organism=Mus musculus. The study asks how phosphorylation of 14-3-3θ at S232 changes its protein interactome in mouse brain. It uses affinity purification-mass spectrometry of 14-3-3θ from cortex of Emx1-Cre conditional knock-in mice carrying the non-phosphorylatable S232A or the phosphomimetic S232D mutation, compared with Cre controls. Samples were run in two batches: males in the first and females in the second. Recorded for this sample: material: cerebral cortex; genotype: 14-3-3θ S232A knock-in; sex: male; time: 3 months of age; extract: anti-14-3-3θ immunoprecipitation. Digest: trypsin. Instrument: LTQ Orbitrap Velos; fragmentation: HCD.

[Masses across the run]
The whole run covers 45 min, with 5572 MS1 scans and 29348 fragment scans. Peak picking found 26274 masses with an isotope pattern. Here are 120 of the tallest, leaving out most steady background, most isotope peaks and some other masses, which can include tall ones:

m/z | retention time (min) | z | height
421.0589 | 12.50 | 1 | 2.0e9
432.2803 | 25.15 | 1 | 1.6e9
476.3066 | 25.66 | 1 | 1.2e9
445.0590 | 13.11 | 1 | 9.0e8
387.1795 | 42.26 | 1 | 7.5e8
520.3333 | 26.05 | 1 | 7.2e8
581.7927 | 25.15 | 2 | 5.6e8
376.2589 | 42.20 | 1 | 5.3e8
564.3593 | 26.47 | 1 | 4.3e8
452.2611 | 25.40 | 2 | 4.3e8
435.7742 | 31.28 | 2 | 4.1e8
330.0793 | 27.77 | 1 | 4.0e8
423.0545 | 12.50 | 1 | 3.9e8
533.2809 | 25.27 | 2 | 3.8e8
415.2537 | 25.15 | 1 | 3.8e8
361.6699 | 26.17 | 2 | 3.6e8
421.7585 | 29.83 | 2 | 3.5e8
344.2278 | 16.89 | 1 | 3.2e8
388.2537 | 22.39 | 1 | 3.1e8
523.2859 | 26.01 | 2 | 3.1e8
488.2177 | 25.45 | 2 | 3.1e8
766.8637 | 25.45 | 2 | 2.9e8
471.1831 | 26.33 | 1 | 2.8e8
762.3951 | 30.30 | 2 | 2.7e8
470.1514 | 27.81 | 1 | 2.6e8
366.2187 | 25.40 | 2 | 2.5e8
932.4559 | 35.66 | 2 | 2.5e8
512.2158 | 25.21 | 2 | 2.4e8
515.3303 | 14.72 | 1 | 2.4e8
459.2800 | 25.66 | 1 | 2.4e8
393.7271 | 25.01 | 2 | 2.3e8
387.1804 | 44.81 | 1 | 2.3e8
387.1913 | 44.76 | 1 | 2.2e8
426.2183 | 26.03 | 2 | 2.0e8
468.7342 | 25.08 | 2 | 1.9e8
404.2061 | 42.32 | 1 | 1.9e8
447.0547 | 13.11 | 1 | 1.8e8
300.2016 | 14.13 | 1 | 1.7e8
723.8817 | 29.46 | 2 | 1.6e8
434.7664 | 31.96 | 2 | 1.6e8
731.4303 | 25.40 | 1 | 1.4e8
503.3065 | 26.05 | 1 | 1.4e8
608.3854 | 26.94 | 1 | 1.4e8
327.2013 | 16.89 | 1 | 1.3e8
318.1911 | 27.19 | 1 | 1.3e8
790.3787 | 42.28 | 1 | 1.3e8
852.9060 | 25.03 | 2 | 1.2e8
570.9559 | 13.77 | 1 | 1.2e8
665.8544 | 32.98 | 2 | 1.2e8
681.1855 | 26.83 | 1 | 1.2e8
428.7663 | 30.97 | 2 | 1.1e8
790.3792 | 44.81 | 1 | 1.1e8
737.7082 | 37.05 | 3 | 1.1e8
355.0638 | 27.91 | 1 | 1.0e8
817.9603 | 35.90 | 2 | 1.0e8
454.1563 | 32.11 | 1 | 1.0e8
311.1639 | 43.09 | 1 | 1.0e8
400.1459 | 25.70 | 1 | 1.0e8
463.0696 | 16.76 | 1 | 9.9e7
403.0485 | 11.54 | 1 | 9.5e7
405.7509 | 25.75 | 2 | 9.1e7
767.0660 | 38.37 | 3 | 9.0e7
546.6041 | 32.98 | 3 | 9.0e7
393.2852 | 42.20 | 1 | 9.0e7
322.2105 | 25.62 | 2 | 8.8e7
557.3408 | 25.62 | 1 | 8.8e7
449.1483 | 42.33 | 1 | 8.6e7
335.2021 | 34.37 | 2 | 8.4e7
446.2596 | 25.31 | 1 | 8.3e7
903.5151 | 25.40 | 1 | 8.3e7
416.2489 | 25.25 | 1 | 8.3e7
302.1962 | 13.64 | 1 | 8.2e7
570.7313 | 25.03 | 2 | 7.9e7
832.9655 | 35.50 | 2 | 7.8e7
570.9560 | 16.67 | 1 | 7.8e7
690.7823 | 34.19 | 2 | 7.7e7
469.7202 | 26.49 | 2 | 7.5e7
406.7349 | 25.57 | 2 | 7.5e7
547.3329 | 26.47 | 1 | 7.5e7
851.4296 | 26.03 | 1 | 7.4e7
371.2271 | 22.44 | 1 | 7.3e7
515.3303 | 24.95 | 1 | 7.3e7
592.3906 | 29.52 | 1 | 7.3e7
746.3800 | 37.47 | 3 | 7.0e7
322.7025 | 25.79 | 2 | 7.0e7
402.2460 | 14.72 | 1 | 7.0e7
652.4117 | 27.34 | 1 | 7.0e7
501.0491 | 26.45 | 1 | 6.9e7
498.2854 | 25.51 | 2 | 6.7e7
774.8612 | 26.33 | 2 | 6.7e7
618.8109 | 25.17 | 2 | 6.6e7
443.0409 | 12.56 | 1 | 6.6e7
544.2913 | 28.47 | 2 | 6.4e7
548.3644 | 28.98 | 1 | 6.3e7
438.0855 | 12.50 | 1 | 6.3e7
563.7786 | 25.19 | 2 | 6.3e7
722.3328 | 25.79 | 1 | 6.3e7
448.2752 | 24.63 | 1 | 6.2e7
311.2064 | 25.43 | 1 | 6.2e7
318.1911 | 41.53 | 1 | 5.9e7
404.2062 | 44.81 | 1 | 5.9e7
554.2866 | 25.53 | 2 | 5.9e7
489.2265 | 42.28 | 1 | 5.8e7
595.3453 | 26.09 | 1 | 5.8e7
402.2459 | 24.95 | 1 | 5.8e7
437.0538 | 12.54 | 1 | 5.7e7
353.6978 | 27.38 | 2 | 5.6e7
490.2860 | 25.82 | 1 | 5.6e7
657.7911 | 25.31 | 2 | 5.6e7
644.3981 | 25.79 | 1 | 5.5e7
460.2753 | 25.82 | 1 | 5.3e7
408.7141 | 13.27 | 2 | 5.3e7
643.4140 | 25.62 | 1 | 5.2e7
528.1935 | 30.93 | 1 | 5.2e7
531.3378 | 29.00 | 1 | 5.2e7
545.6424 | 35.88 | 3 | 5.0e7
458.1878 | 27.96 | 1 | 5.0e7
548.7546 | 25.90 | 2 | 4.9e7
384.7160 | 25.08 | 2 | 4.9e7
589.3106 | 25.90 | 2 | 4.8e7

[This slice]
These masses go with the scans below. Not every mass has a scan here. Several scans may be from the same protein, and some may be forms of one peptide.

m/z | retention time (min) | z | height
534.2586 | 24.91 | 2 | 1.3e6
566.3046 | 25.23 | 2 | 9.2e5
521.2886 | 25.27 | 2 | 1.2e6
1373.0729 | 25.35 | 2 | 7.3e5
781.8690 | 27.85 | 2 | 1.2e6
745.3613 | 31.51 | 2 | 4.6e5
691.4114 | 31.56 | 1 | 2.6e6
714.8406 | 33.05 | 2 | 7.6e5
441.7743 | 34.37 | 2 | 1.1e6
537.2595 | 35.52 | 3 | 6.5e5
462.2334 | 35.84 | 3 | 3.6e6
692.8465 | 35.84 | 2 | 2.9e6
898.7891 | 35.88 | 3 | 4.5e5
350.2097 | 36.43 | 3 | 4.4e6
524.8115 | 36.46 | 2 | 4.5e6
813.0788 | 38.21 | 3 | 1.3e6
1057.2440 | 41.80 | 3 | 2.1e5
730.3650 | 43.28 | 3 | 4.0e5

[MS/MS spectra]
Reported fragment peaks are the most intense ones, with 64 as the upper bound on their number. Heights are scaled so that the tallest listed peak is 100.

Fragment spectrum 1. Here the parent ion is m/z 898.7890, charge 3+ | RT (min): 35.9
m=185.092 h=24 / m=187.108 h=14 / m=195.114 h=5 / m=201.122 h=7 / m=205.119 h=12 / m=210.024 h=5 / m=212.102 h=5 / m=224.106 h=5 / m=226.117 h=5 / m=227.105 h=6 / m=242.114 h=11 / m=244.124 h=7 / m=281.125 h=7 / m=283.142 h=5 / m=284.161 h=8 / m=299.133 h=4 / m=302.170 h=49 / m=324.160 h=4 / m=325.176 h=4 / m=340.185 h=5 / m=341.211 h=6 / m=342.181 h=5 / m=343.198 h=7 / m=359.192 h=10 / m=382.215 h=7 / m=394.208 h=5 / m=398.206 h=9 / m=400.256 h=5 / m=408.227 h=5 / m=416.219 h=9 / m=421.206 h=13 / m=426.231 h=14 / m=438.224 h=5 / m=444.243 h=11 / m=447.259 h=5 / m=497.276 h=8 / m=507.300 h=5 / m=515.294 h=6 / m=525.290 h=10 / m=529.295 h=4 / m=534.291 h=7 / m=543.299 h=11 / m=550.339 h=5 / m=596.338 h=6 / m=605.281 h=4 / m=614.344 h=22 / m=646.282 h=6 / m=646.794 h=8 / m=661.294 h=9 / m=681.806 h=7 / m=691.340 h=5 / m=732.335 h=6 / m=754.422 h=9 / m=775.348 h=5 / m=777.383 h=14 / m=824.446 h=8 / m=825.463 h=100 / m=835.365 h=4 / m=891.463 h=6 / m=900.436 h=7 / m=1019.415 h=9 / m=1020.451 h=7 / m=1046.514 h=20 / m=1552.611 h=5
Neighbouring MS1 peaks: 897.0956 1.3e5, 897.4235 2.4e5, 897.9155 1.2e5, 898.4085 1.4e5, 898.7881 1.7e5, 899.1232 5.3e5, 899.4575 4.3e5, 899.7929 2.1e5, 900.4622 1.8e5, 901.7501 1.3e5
Marked peaks: {"y2": 205.119, "y3": 302.170, "y4": 359.192, "y5": 416.219, "y6": 529.295, "b3": 343.198, "b4": 444.243, "b6": 614.344, "y3-H2O": 284.161, "y5-H2O": 398.206, "b4-H2O": 426.231, "b6-H2O": 596.338, "a2": 187.108, "internal GGP": 212.102, "internal GPS": 242.114, "internal GGPS": 299.133, "internal PEL": 340.185, "internal KTVA": 400.256, "internal PPPE": 421.206, "internal PPPEL": 534.291, "internal PSTC[Carbamidomethyl]SK": 661.294}
First choice: VDKTVAPSTC[Carbamidomethyl]SKPTC[Carbamidomethyl]PPPELLGGPSV (strong, 90%)

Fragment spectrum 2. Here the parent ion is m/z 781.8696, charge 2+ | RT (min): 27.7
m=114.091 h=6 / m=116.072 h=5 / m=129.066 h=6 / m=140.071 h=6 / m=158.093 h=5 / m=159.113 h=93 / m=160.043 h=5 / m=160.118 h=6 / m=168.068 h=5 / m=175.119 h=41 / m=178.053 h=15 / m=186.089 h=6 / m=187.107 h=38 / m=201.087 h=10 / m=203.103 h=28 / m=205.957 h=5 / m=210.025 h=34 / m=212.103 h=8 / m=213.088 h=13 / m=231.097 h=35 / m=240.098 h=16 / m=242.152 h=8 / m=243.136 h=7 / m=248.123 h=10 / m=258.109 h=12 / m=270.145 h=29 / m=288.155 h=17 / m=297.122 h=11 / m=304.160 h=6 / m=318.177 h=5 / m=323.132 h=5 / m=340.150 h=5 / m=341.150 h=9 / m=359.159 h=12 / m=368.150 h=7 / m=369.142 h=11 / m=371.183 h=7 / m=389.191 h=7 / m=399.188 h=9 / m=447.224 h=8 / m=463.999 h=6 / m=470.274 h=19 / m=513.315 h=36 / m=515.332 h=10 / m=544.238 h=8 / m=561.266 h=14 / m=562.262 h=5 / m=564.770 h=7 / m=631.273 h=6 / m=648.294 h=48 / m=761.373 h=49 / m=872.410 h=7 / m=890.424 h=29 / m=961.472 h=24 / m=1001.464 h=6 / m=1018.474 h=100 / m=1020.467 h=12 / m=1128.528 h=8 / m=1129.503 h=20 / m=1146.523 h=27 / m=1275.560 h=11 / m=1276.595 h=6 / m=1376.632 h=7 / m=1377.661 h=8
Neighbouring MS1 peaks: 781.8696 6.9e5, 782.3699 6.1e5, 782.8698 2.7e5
Marked peaks: {"y1": 175.119, "y2": 318.177, "y3": 447.224, "y4": 561.266, "y5": 648.294, "y6": 761.373, "y7": 890.424, "y8": 961.472, "y9": 1018.474, "y10": 1146.523, "y11": 1275.560, "y12": 1376.632, "b2": 187.107, "b3": 288.155, "y1-NH3": 158.093, "y4-NH3": 544.238, "y5-NH3": 631.273, "y7-H2O": 872.410, "y9-NH3": 1001.464, "y10-H2O": 1128.528, "y10-NH3": 1129.503, "y10-H2O(2+)": 564.770, "b3-H2O": 270.145, "b4-H2O": 399.188, "a2": 159.113, "internal GA": 129.066, "internal QG": 186.089, "internal AE": 201.087, "internal TE-CO": 203.103, "internal TE-H2O": 213.088, "internal TE": 231.097, "internal EQ-H2O": 240.098, "internal EL": 243.136, "internal EQ": 258.109, "a2 isotope": 160.118}
First choice: SVTEQGAELSNEE[Methyl]R (weak, 50%); SVTEQGAELSNE[Methyl]ER (weak, 40%)
From: 14-3-3 protein zeta/delta (Ywhaz, P63101)

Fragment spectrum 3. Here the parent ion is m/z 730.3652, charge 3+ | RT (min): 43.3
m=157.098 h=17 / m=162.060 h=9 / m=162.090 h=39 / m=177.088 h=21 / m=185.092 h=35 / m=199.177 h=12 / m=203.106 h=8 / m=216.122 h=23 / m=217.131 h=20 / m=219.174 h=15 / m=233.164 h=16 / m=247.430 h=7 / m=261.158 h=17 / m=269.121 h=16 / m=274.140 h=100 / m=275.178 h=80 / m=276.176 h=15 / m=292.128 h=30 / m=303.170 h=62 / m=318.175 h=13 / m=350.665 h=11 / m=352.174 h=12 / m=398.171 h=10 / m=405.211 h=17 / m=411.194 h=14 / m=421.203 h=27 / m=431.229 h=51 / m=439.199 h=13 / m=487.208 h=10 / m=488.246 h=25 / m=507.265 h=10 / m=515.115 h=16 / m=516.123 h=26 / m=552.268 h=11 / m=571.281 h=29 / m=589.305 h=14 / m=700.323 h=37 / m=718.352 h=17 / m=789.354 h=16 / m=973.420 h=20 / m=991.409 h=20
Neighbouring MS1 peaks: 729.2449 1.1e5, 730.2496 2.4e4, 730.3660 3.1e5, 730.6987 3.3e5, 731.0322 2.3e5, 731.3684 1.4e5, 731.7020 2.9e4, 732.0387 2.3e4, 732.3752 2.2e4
Marked peaks: {"y2": 177.088, "y3": 274.140, "y4": 421.203, "b2": 303.170, "b3": 431.229, "b4": 488.246, "b5": 589.305, "b6": 718.352, "b5-H2O": 571.281, "b6-H2O": 700.323, "b9-H2O": 973.420, "a2": 275.178, "internal PS-CO": 157.098, "internal PS": 185.092, "internal IF-CO": 233.164, "internal IF": 261.158, "internal YQ": 292.128, "internal IFSG": 405.211, "internal FSGF": 439.199}
First choice: [Delta:H(2)C(2)]-IYQGTEADSIFSGFLIFPSA (weak, 40%)
From: Complement C1q subcomponent subunit A (C1qa, P98086), if the peptide is right

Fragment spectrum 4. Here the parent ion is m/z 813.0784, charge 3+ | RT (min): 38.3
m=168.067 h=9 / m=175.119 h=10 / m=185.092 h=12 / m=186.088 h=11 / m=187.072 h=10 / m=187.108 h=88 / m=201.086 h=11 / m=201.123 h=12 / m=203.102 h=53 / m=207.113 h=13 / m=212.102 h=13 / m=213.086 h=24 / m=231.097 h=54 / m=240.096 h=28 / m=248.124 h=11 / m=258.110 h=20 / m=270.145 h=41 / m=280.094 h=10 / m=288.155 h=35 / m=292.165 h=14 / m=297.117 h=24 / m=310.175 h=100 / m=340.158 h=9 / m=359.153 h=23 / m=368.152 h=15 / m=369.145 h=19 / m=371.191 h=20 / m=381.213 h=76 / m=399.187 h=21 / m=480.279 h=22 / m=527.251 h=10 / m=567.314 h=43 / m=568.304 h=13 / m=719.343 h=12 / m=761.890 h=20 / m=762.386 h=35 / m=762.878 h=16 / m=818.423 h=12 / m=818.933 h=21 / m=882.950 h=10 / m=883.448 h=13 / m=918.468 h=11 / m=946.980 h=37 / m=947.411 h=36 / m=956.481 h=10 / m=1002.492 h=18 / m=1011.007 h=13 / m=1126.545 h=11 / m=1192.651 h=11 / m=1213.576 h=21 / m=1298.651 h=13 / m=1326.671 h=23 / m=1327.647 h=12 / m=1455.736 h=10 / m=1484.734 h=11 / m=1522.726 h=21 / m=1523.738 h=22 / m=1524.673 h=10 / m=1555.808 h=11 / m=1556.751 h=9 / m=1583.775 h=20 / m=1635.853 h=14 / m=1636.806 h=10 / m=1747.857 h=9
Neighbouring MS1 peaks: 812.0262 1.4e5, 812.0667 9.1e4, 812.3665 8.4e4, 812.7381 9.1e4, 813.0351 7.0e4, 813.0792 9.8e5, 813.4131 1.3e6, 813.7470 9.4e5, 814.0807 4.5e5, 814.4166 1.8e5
Marked peaks: {"y2": 310.175, "y3": 381.213, "y4": 480.279, "y5": 567.314, "y10": 1192.651, "y13(2+)": 761.890, "y14": 1635.853, "y14(2+)": 818.423, "y15(2+)": 882.950, "y16(2+)": 918.468, "y17(2+)": 946.980, "y18(2+)": 1011.007, "b2": 187.108, "b3": 288.155, "b10": 1002.492, "y2-H2O": 292.165, "y15-NH3": 1747.857, "b3-H2O": 270.145, "b4-H2O": 399.187, "b5-H2O": 527.251, "internal AE": 201.086, "internal VT": 201.123, "internal TE-CO": 203.102, "internal TE-H2O": 213.086, "internal TE": 231.097, "internal TEQ": 359.153, "internal GAEL": 371.191, "y13(2+) isotope": 762.386, "y15(2+) isotope": 883.448}
First choice: SVTEQGAELSNEERNLLSVAYK (very strong, 99%)
From: 14-3-3 protein zeta/delta (Ywhaz, P63101)

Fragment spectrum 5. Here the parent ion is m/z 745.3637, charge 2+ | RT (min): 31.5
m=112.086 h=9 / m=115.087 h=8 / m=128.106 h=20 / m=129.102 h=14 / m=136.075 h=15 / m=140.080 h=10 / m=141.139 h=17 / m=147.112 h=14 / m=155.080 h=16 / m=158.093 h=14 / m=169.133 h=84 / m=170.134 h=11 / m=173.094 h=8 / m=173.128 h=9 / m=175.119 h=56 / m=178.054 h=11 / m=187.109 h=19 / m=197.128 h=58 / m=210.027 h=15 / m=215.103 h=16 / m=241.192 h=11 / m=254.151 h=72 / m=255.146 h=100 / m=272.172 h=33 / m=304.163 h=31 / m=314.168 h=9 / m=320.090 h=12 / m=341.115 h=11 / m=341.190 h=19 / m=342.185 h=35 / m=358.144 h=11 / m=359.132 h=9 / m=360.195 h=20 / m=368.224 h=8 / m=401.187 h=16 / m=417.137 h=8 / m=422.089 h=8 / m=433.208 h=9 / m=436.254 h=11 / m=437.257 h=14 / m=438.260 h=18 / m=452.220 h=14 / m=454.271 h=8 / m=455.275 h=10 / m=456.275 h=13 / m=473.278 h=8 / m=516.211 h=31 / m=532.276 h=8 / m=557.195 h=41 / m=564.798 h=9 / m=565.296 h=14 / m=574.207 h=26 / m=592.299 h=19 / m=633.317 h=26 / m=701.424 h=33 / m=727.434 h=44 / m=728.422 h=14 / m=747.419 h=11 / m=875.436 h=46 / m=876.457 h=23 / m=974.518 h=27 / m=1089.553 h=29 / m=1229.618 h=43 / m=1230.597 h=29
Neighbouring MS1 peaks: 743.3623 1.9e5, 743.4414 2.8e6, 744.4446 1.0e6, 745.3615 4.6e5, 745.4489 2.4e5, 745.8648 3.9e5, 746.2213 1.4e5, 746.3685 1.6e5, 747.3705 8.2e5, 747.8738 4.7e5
Marked peaks: {"y1": 175.119, "y2": 304.163, "y3": 433.208, "y4": 532.276, "y5": 633.317, "y7": 875.436, "y8": 974.518, "y9": 1089.553, "b2": 197.128, "b3": 254.151, "b4": 401.187, "b5": 516.211, "y1-NH3": 158.093, "a2": 169.133, "internal GM[Oxidation]D": 320.090, "R-NH3 immonium": 112.086}
First choice: [Delta:H(2)C(2)]-VAGM[Oxidation]DVELTVEER (strong, 90%)
From: 14-3-3 protein epsilon (Ywhae, P62259)

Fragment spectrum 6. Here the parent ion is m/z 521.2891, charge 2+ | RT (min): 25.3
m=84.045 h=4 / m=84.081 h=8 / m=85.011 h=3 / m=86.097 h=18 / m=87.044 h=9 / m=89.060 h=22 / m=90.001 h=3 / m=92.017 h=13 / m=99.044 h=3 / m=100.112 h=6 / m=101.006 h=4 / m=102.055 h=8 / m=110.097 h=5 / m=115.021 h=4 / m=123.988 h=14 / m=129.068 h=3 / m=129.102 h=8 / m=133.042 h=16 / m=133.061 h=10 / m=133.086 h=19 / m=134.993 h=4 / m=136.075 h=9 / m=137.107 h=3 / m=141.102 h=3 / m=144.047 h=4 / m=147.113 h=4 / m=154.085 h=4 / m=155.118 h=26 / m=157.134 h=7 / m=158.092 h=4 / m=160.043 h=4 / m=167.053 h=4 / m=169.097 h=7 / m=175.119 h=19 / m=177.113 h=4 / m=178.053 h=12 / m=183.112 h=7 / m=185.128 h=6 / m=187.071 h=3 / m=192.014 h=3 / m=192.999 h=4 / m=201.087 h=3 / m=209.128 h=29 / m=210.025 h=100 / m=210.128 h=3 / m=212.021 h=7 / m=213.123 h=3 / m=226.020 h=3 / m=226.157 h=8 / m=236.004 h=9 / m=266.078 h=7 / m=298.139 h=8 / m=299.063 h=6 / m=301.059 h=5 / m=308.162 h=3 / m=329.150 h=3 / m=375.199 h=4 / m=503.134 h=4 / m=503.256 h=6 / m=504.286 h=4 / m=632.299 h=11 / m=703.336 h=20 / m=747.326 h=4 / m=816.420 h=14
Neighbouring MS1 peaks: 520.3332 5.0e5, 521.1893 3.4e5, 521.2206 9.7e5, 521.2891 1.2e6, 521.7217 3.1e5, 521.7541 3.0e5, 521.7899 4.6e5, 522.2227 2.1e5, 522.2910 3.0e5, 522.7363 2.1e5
Marked peaks: {"y1": 175.119, "y3": 375.199, "y4": 503.256, "y5": 632.299, "y6": 703.336, "y7": 816.420, "b2": 226.157, "y1-NH3": 158.092, "b2-NH3": 209.128, "E-H2O immonium": 84.045, "K-NH3 immonium": 84.081, "L/I immonium": 86.097, "E immonium": 102.055}
First choice: [Delta:H(2)C(2)]-AKLAEQAER (moderate, 75%)
From: 14-3-3 protein theta (Ywhaq, P68254) (or a close relative), if the peptide is right

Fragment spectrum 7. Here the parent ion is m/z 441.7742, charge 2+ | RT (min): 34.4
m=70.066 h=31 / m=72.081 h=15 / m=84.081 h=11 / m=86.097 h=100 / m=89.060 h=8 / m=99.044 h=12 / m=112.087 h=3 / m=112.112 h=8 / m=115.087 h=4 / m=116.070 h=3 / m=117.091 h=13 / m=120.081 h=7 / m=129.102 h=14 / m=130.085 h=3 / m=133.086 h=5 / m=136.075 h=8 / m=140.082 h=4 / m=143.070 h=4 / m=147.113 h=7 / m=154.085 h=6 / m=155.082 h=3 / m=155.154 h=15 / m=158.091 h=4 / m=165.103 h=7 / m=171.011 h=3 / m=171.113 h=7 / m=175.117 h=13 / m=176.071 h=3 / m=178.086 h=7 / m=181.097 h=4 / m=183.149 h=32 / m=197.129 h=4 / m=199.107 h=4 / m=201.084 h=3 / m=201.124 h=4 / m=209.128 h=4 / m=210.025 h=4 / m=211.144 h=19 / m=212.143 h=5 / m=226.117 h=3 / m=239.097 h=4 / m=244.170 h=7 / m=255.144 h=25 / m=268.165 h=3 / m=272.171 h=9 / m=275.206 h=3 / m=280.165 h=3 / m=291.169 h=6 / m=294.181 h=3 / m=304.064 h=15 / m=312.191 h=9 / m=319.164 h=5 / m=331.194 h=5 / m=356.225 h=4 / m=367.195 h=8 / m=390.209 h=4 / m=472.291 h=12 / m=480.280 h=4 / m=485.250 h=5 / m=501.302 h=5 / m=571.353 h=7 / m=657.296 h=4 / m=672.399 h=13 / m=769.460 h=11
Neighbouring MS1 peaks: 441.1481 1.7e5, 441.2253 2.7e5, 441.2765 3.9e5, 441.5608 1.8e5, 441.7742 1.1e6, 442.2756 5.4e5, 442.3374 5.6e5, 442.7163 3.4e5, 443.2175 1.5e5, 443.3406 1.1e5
Marked peaks: {"y1": 147.113, "y2": 275.206, "b2": 197.129, "b3": 294.181, "b5": 480.280, "y1-H2O": 129.102, "y1-NH3": 130.085, "y4-H2O": 472.291, "y5-H2O": 571.353, "P immonium": 70.066, "V immonium": 72.081, "K-NH3 immonium": 84.081}
First choice: [Delta:H(2)C(2)]-AVPVSQKK (weak, 55%)
From: E3 ubiquitin-protein ligase MYCBP2 (Mycbp2, Q7TPH6), if the peptide is right

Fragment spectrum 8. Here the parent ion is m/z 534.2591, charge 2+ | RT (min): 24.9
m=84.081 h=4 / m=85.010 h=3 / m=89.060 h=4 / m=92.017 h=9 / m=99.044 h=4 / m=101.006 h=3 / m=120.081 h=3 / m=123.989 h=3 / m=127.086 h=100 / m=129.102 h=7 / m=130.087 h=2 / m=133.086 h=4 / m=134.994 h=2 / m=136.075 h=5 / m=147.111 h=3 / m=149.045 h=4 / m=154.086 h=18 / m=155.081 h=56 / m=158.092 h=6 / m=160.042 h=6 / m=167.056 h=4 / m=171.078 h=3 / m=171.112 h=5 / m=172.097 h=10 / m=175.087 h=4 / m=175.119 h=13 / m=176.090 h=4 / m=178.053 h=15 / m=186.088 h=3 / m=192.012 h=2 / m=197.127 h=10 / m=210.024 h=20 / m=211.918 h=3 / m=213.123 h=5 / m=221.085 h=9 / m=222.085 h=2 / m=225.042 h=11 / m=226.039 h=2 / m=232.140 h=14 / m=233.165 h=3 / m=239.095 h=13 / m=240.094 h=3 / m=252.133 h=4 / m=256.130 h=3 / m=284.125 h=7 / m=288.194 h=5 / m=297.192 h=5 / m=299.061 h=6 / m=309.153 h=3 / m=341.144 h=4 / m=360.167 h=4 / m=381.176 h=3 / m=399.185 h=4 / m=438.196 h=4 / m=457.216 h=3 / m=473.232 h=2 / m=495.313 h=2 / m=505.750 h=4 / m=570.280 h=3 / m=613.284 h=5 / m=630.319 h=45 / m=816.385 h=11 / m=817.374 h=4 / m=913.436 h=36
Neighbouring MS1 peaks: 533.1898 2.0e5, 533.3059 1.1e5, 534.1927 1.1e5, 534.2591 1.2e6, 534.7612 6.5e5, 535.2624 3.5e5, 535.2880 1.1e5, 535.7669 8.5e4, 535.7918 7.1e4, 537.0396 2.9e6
Marked peaks: {"y1": 175.119, "y2": 232.140, "y6": 630.319, "y8": 816.385, "y9": 913.436, "y9(2+)": 457.216, "y10(2+)": 505.750, "b2": 155.081, "b3": 252.133, "b4": 309.153, "b5": 438.196, "y1-NH3": 158.092, "a2": 127.086, "internal PGE": 284.125, "internal PPGE": 381.176, "internal EP[Oxidation]GV": 399.185}
First choice: GPPGEP[Oxidation]GVEGR (moderate, 70%)
From: Complement C1q subcomponent subunit C (C1qc, Q02105), if the peptide is right

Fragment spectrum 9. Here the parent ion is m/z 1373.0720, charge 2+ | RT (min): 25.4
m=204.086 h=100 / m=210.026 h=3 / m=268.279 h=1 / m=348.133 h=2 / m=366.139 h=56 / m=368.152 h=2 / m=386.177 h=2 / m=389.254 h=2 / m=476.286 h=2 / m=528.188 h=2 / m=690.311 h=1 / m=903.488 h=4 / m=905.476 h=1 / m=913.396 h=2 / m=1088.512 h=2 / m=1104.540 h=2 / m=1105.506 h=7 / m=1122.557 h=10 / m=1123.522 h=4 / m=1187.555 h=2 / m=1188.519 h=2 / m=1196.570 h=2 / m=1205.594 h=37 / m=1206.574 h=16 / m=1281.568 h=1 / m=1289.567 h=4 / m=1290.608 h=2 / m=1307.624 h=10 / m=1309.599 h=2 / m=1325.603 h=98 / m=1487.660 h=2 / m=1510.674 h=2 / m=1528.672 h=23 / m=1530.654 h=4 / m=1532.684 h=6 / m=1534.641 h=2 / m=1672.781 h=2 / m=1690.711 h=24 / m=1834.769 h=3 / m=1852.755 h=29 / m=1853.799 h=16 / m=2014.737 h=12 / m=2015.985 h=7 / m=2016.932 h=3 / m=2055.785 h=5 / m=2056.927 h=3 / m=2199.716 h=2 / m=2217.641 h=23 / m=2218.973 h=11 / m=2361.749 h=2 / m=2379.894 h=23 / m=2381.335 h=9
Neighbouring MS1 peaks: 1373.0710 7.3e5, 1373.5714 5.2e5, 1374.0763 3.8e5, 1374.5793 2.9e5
Marked peaks: no ion series assigned
First choice: no peptide assigned

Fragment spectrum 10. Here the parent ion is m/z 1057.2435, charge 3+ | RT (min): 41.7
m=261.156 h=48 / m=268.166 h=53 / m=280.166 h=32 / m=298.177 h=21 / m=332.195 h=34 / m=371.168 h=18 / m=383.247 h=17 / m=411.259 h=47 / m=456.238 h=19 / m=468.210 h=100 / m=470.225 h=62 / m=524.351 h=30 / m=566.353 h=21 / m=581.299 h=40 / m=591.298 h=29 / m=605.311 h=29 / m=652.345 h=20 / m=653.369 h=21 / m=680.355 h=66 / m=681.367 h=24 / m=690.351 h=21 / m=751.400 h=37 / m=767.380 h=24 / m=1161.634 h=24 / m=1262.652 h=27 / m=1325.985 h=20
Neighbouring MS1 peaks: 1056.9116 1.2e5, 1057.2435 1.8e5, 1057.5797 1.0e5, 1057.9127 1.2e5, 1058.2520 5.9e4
Marked peaks: no ion series assigned
First choice: not identified

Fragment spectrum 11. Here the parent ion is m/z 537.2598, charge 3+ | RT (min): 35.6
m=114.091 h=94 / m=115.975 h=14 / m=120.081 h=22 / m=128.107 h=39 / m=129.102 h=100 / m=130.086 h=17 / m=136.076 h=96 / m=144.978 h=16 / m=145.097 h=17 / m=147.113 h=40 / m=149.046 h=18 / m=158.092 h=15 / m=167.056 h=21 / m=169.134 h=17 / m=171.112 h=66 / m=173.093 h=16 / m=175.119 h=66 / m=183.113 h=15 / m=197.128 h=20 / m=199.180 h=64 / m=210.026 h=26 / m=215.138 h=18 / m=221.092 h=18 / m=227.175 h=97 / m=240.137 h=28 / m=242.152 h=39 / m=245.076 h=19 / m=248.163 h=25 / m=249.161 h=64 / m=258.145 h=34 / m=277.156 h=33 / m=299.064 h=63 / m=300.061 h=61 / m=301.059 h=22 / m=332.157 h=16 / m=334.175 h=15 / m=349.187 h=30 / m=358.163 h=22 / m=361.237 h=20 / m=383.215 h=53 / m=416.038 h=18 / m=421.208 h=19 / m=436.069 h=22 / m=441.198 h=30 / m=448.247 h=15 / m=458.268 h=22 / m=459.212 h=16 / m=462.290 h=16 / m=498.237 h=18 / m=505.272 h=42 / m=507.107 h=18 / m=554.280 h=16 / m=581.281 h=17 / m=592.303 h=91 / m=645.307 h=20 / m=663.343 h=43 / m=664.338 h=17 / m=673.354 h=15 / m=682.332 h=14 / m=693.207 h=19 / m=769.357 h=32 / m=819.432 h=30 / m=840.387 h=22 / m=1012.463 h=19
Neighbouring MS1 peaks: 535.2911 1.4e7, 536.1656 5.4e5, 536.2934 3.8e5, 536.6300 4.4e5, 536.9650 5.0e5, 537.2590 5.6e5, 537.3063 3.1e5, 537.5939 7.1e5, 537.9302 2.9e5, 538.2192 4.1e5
Marked peaks: {"y1": 175.119, "y3": 383.215, "y4": 498.237, "b2": 258.145, "b3": 421.208, "y1-NH3": 158.092, "y5-CH4SO": 581.281, "y7-CH4SO": 769.357, "b2-H2O": 240.137, "Y immonium": 136.076}
First choice: [Acetyl]-SKYLATASTM[Oxidation]DHAR (weak, 40%)
From: Myelin basic protein (Mbp, P04370), if the peptide is right

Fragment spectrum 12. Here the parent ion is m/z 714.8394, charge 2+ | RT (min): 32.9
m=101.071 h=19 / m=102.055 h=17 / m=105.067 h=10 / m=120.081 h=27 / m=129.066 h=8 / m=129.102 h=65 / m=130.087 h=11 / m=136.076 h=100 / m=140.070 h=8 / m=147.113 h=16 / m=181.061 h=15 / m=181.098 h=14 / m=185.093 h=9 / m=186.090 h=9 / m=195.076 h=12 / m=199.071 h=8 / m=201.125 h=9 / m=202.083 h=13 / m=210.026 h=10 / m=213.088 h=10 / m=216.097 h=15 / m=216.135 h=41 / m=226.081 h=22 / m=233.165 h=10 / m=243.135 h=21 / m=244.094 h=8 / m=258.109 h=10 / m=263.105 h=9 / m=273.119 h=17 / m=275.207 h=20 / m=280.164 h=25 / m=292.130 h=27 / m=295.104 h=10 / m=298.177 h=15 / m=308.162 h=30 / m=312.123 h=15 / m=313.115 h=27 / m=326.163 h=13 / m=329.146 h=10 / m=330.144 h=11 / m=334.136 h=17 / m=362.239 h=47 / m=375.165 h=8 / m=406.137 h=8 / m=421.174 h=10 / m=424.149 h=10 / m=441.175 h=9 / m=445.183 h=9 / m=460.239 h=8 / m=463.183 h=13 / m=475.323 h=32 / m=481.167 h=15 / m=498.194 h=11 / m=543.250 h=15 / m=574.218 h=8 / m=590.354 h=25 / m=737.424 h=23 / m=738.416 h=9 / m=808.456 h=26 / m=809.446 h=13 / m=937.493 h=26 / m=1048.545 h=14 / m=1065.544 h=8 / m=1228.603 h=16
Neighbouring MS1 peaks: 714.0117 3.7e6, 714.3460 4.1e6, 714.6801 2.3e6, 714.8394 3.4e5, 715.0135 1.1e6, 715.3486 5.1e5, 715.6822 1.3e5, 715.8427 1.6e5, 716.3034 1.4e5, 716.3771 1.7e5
Marked peaks: {"y1": 147.113, "y2": 275.207, "y3": 362.239, "y4": 475.323, "y5": 590.354, "y1-H2O": 129.102, "y1-NH3": 130.087, "a1": 102.055, "internal QEA": 329.146, "internal YQE": 421.174, "internal M[Oxidation]DIS": 463.183, "Q immonium": 101.071, "Y immonium": 136.076}
First choice: [Acetyl]-SAYQEAM[Oxidation]DISKK (moderate, 80%)
From: 14-3-3 protein sigma (Sfn, O70456), if the peptide is right

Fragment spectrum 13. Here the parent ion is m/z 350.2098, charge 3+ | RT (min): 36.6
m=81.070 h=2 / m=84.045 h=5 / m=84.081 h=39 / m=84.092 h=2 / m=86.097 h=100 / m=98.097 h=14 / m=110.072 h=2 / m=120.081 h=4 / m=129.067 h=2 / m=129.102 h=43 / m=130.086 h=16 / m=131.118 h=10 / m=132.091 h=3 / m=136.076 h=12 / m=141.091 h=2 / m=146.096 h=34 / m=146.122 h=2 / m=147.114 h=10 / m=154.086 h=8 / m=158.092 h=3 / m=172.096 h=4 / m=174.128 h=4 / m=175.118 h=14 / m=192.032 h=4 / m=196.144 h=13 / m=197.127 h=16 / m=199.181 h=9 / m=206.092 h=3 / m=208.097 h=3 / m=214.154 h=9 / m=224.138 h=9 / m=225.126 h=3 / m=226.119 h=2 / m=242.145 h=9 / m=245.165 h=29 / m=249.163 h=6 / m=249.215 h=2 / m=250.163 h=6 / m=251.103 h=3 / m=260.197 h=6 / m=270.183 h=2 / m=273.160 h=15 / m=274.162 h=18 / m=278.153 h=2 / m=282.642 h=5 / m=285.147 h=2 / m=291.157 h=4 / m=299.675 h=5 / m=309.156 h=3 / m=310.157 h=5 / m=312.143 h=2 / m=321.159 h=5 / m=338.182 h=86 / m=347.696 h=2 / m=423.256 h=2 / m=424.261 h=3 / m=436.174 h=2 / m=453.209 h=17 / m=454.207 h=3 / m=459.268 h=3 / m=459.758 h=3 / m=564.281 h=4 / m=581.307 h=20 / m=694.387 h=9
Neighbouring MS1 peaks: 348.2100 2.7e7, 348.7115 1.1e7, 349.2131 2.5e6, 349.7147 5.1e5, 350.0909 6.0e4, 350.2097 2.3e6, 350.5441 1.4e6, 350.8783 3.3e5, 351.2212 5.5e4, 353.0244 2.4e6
Marked peaks: {"y1": 175.118, "y2": 338.182, "y3": 453.209, "y4": 581.307, "y4(2+)": 291.157, "y5": 694.387, "y5(2+)": 347.696, "b2": 242.145, "y1-NH3": 158.092, "y2-NH3": 321.159, "y3-NH3": 436.174, "y4-NH3": 564.281, "y4-NH3(2+)": 282.642, "y7-H2O(2+)": 459.268, "y7-NH3(2+)": 459.758, "b2-H2O": 224.138, "b2-NH3": 225.126, "a2": 214.154, "Q-NH3 immonium": 84.045, "K-NH3 immonium": 84.081, "L/I immonium": 86.097, "Y immonium": 136.076}
First choice: LQLIKDYR (very strong, 99%)
From: 14-3-3 protein theta (Ywhaq, P68254)

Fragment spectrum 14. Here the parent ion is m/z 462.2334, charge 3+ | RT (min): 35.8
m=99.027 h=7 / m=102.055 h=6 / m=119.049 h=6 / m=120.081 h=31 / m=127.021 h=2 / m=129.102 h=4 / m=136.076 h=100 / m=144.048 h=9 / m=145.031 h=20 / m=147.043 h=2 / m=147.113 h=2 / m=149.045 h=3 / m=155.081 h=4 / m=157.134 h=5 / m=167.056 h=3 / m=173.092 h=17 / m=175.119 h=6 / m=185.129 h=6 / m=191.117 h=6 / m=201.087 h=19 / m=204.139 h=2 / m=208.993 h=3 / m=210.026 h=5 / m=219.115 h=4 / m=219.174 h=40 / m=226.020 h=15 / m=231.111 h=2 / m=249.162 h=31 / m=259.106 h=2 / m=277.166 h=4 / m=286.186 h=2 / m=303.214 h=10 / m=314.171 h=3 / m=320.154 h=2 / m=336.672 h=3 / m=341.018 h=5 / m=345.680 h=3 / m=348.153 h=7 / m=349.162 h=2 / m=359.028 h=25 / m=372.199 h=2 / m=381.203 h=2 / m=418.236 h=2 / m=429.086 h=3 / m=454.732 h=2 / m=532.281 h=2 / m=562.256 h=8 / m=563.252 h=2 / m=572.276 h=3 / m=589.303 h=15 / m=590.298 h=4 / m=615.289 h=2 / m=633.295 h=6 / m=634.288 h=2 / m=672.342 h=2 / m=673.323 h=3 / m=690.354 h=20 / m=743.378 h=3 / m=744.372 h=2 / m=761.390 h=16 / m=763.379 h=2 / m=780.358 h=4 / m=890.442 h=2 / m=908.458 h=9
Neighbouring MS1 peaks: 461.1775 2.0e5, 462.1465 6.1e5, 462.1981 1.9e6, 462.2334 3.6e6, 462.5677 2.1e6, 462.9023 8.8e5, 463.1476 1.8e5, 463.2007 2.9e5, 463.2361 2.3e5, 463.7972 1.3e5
Marked peaks: {"y1": 147.113, "y2": 303.214, "y3": 418.236, "y4": 532.281, "y5": 589.303, "y6": 690.354, "y6(2+)": 345.680, "y7": 761.390, "y7(2+)": 381.203, "y8": 908.458, "y8(2+)": 454.732, "y1-H2O": 129.102, "y2-NH3": 286.186, "y5-NH3": 572.276, "y6-H2O": 672.342, "y6-NH3": 673.323, "y6-H2O(2+)": 336.672, "y7-H2O": 743.378, "y7-NH3": 744.372, "y8-H2O": 890.442, "a2": 249.162, "internal AT-H2O": 155.081, "internal LA-CO": 157.134, "internal AT": 173.092, "internal LA": 185.129, "internal AE": 201.087, "internal LAE": 314.171, "internal AEF": 348.153, "E immonium": 102.055, "F immonium": 120.081, "Y immonium": 136.076}
First choice: YLAEFATGNDRK (very strong, 99%)
From: 14-3-3 protein epsilon (Ywhae, P62259)

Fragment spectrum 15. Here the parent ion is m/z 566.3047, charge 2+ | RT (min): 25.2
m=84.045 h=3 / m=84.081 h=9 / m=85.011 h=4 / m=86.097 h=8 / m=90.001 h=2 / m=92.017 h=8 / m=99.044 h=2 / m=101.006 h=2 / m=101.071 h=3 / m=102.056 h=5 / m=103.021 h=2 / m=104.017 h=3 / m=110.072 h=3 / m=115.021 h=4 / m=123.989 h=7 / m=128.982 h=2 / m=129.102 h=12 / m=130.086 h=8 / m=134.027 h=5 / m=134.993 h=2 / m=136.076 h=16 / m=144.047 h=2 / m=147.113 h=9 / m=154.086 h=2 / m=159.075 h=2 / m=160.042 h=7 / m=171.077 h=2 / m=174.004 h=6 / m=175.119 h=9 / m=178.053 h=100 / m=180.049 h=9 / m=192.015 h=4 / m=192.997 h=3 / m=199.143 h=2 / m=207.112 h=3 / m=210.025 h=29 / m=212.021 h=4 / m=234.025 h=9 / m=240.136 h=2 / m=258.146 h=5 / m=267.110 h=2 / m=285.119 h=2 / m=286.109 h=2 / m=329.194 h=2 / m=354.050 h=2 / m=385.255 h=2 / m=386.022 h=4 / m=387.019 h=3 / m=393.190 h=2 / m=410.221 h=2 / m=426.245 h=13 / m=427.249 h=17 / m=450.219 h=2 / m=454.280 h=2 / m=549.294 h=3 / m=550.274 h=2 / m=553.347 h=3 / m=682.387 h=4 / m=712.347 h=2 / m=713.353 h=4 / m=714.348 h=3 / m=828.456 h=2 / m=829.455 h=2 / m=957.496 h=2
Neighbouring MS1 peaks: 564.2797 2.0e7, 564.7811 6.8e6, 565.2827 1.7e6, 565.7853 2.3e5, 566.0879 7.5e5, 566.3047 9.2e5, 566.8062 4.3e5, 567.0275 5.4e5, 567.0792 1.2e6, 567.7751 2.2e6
Marked peaks: no ion series assigned
First choice: unidentified

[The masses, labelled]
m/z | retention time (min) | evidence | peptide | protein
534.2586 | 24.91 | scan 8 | GPPGEP[Oxidation]GVEGR (uncertain) | C1qc, if the peptide is right
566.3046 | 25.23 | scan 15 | unknown | -
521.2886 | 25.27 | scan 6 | [Delta:H(2)C(2)]-AKLAEQAER (uncertain) | Ywhaq (or a close relative), if the peptide is right
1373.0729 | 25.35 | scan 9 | unknown | -
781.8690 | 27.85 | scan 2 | SVTEQGAELSNEE[Methyl]R (site uncertain) | Ywhaz
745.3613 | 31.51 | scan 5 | [Delta:H(2)C(2)]-VAGM[Oxidation]DVELTVEER | Ywhae
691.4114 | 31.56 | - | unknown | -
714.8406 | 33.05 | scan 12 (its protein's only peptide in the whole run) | [Acetyl]-SAYQEAM[Oxidation]DISKK (uncertain) | Sfn, if the peptide is right (rests on one peptide)
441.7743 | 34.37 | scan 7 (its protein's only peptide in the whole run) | [Delta:H(2)C(2)]-AVPVSQKK (uncertain) | Mycbp2, if the peptide is right (rests on one peptide)
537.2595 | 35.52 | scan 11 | [Acetyl]-SKYLATASTM[Oxidation]DHAR (only a guess) | Mbp, if the peptide is right
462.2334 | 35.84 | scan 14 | YLAEFATGNDRK | Ywhae
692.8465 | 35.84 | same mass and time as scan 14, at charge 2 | YLAEFATGNDRK | Ywhae
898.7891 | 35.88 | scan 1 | VDKTVAPSTC[Carbamidomethyl]SKPTC[Carbamidomethyl]PPPELLGGPSV | -
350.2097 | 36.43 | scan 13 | LQLIKDYR | Ywhaq
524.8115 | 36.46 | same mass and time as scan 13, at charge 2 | LQLIKDYR | Ywhaq
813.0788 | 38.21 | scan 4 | SVTEQGAELSNEERNLLSVAYK | Ywhaz
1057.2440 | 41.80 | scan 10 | unknown | -
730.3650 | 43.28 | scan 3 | [Delta:H(2)C(2)]-IYQGTEADSIFSGFLIFPSA (only a guess) | C1qa, if the peptide is right

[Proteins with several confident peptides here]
- Scans 2 and 4: 2 peptides of 14-3-3 protein zeta/delta (Ywhaz, P63101). These scans cover residues 28-49 of its 245 residues.
- Scans 5 and 14: 2 peptides of 14-3-3 protein epsilon (Ywhae, P62259). These scans cover residues 30-42 and 131-142 of its 255 residues.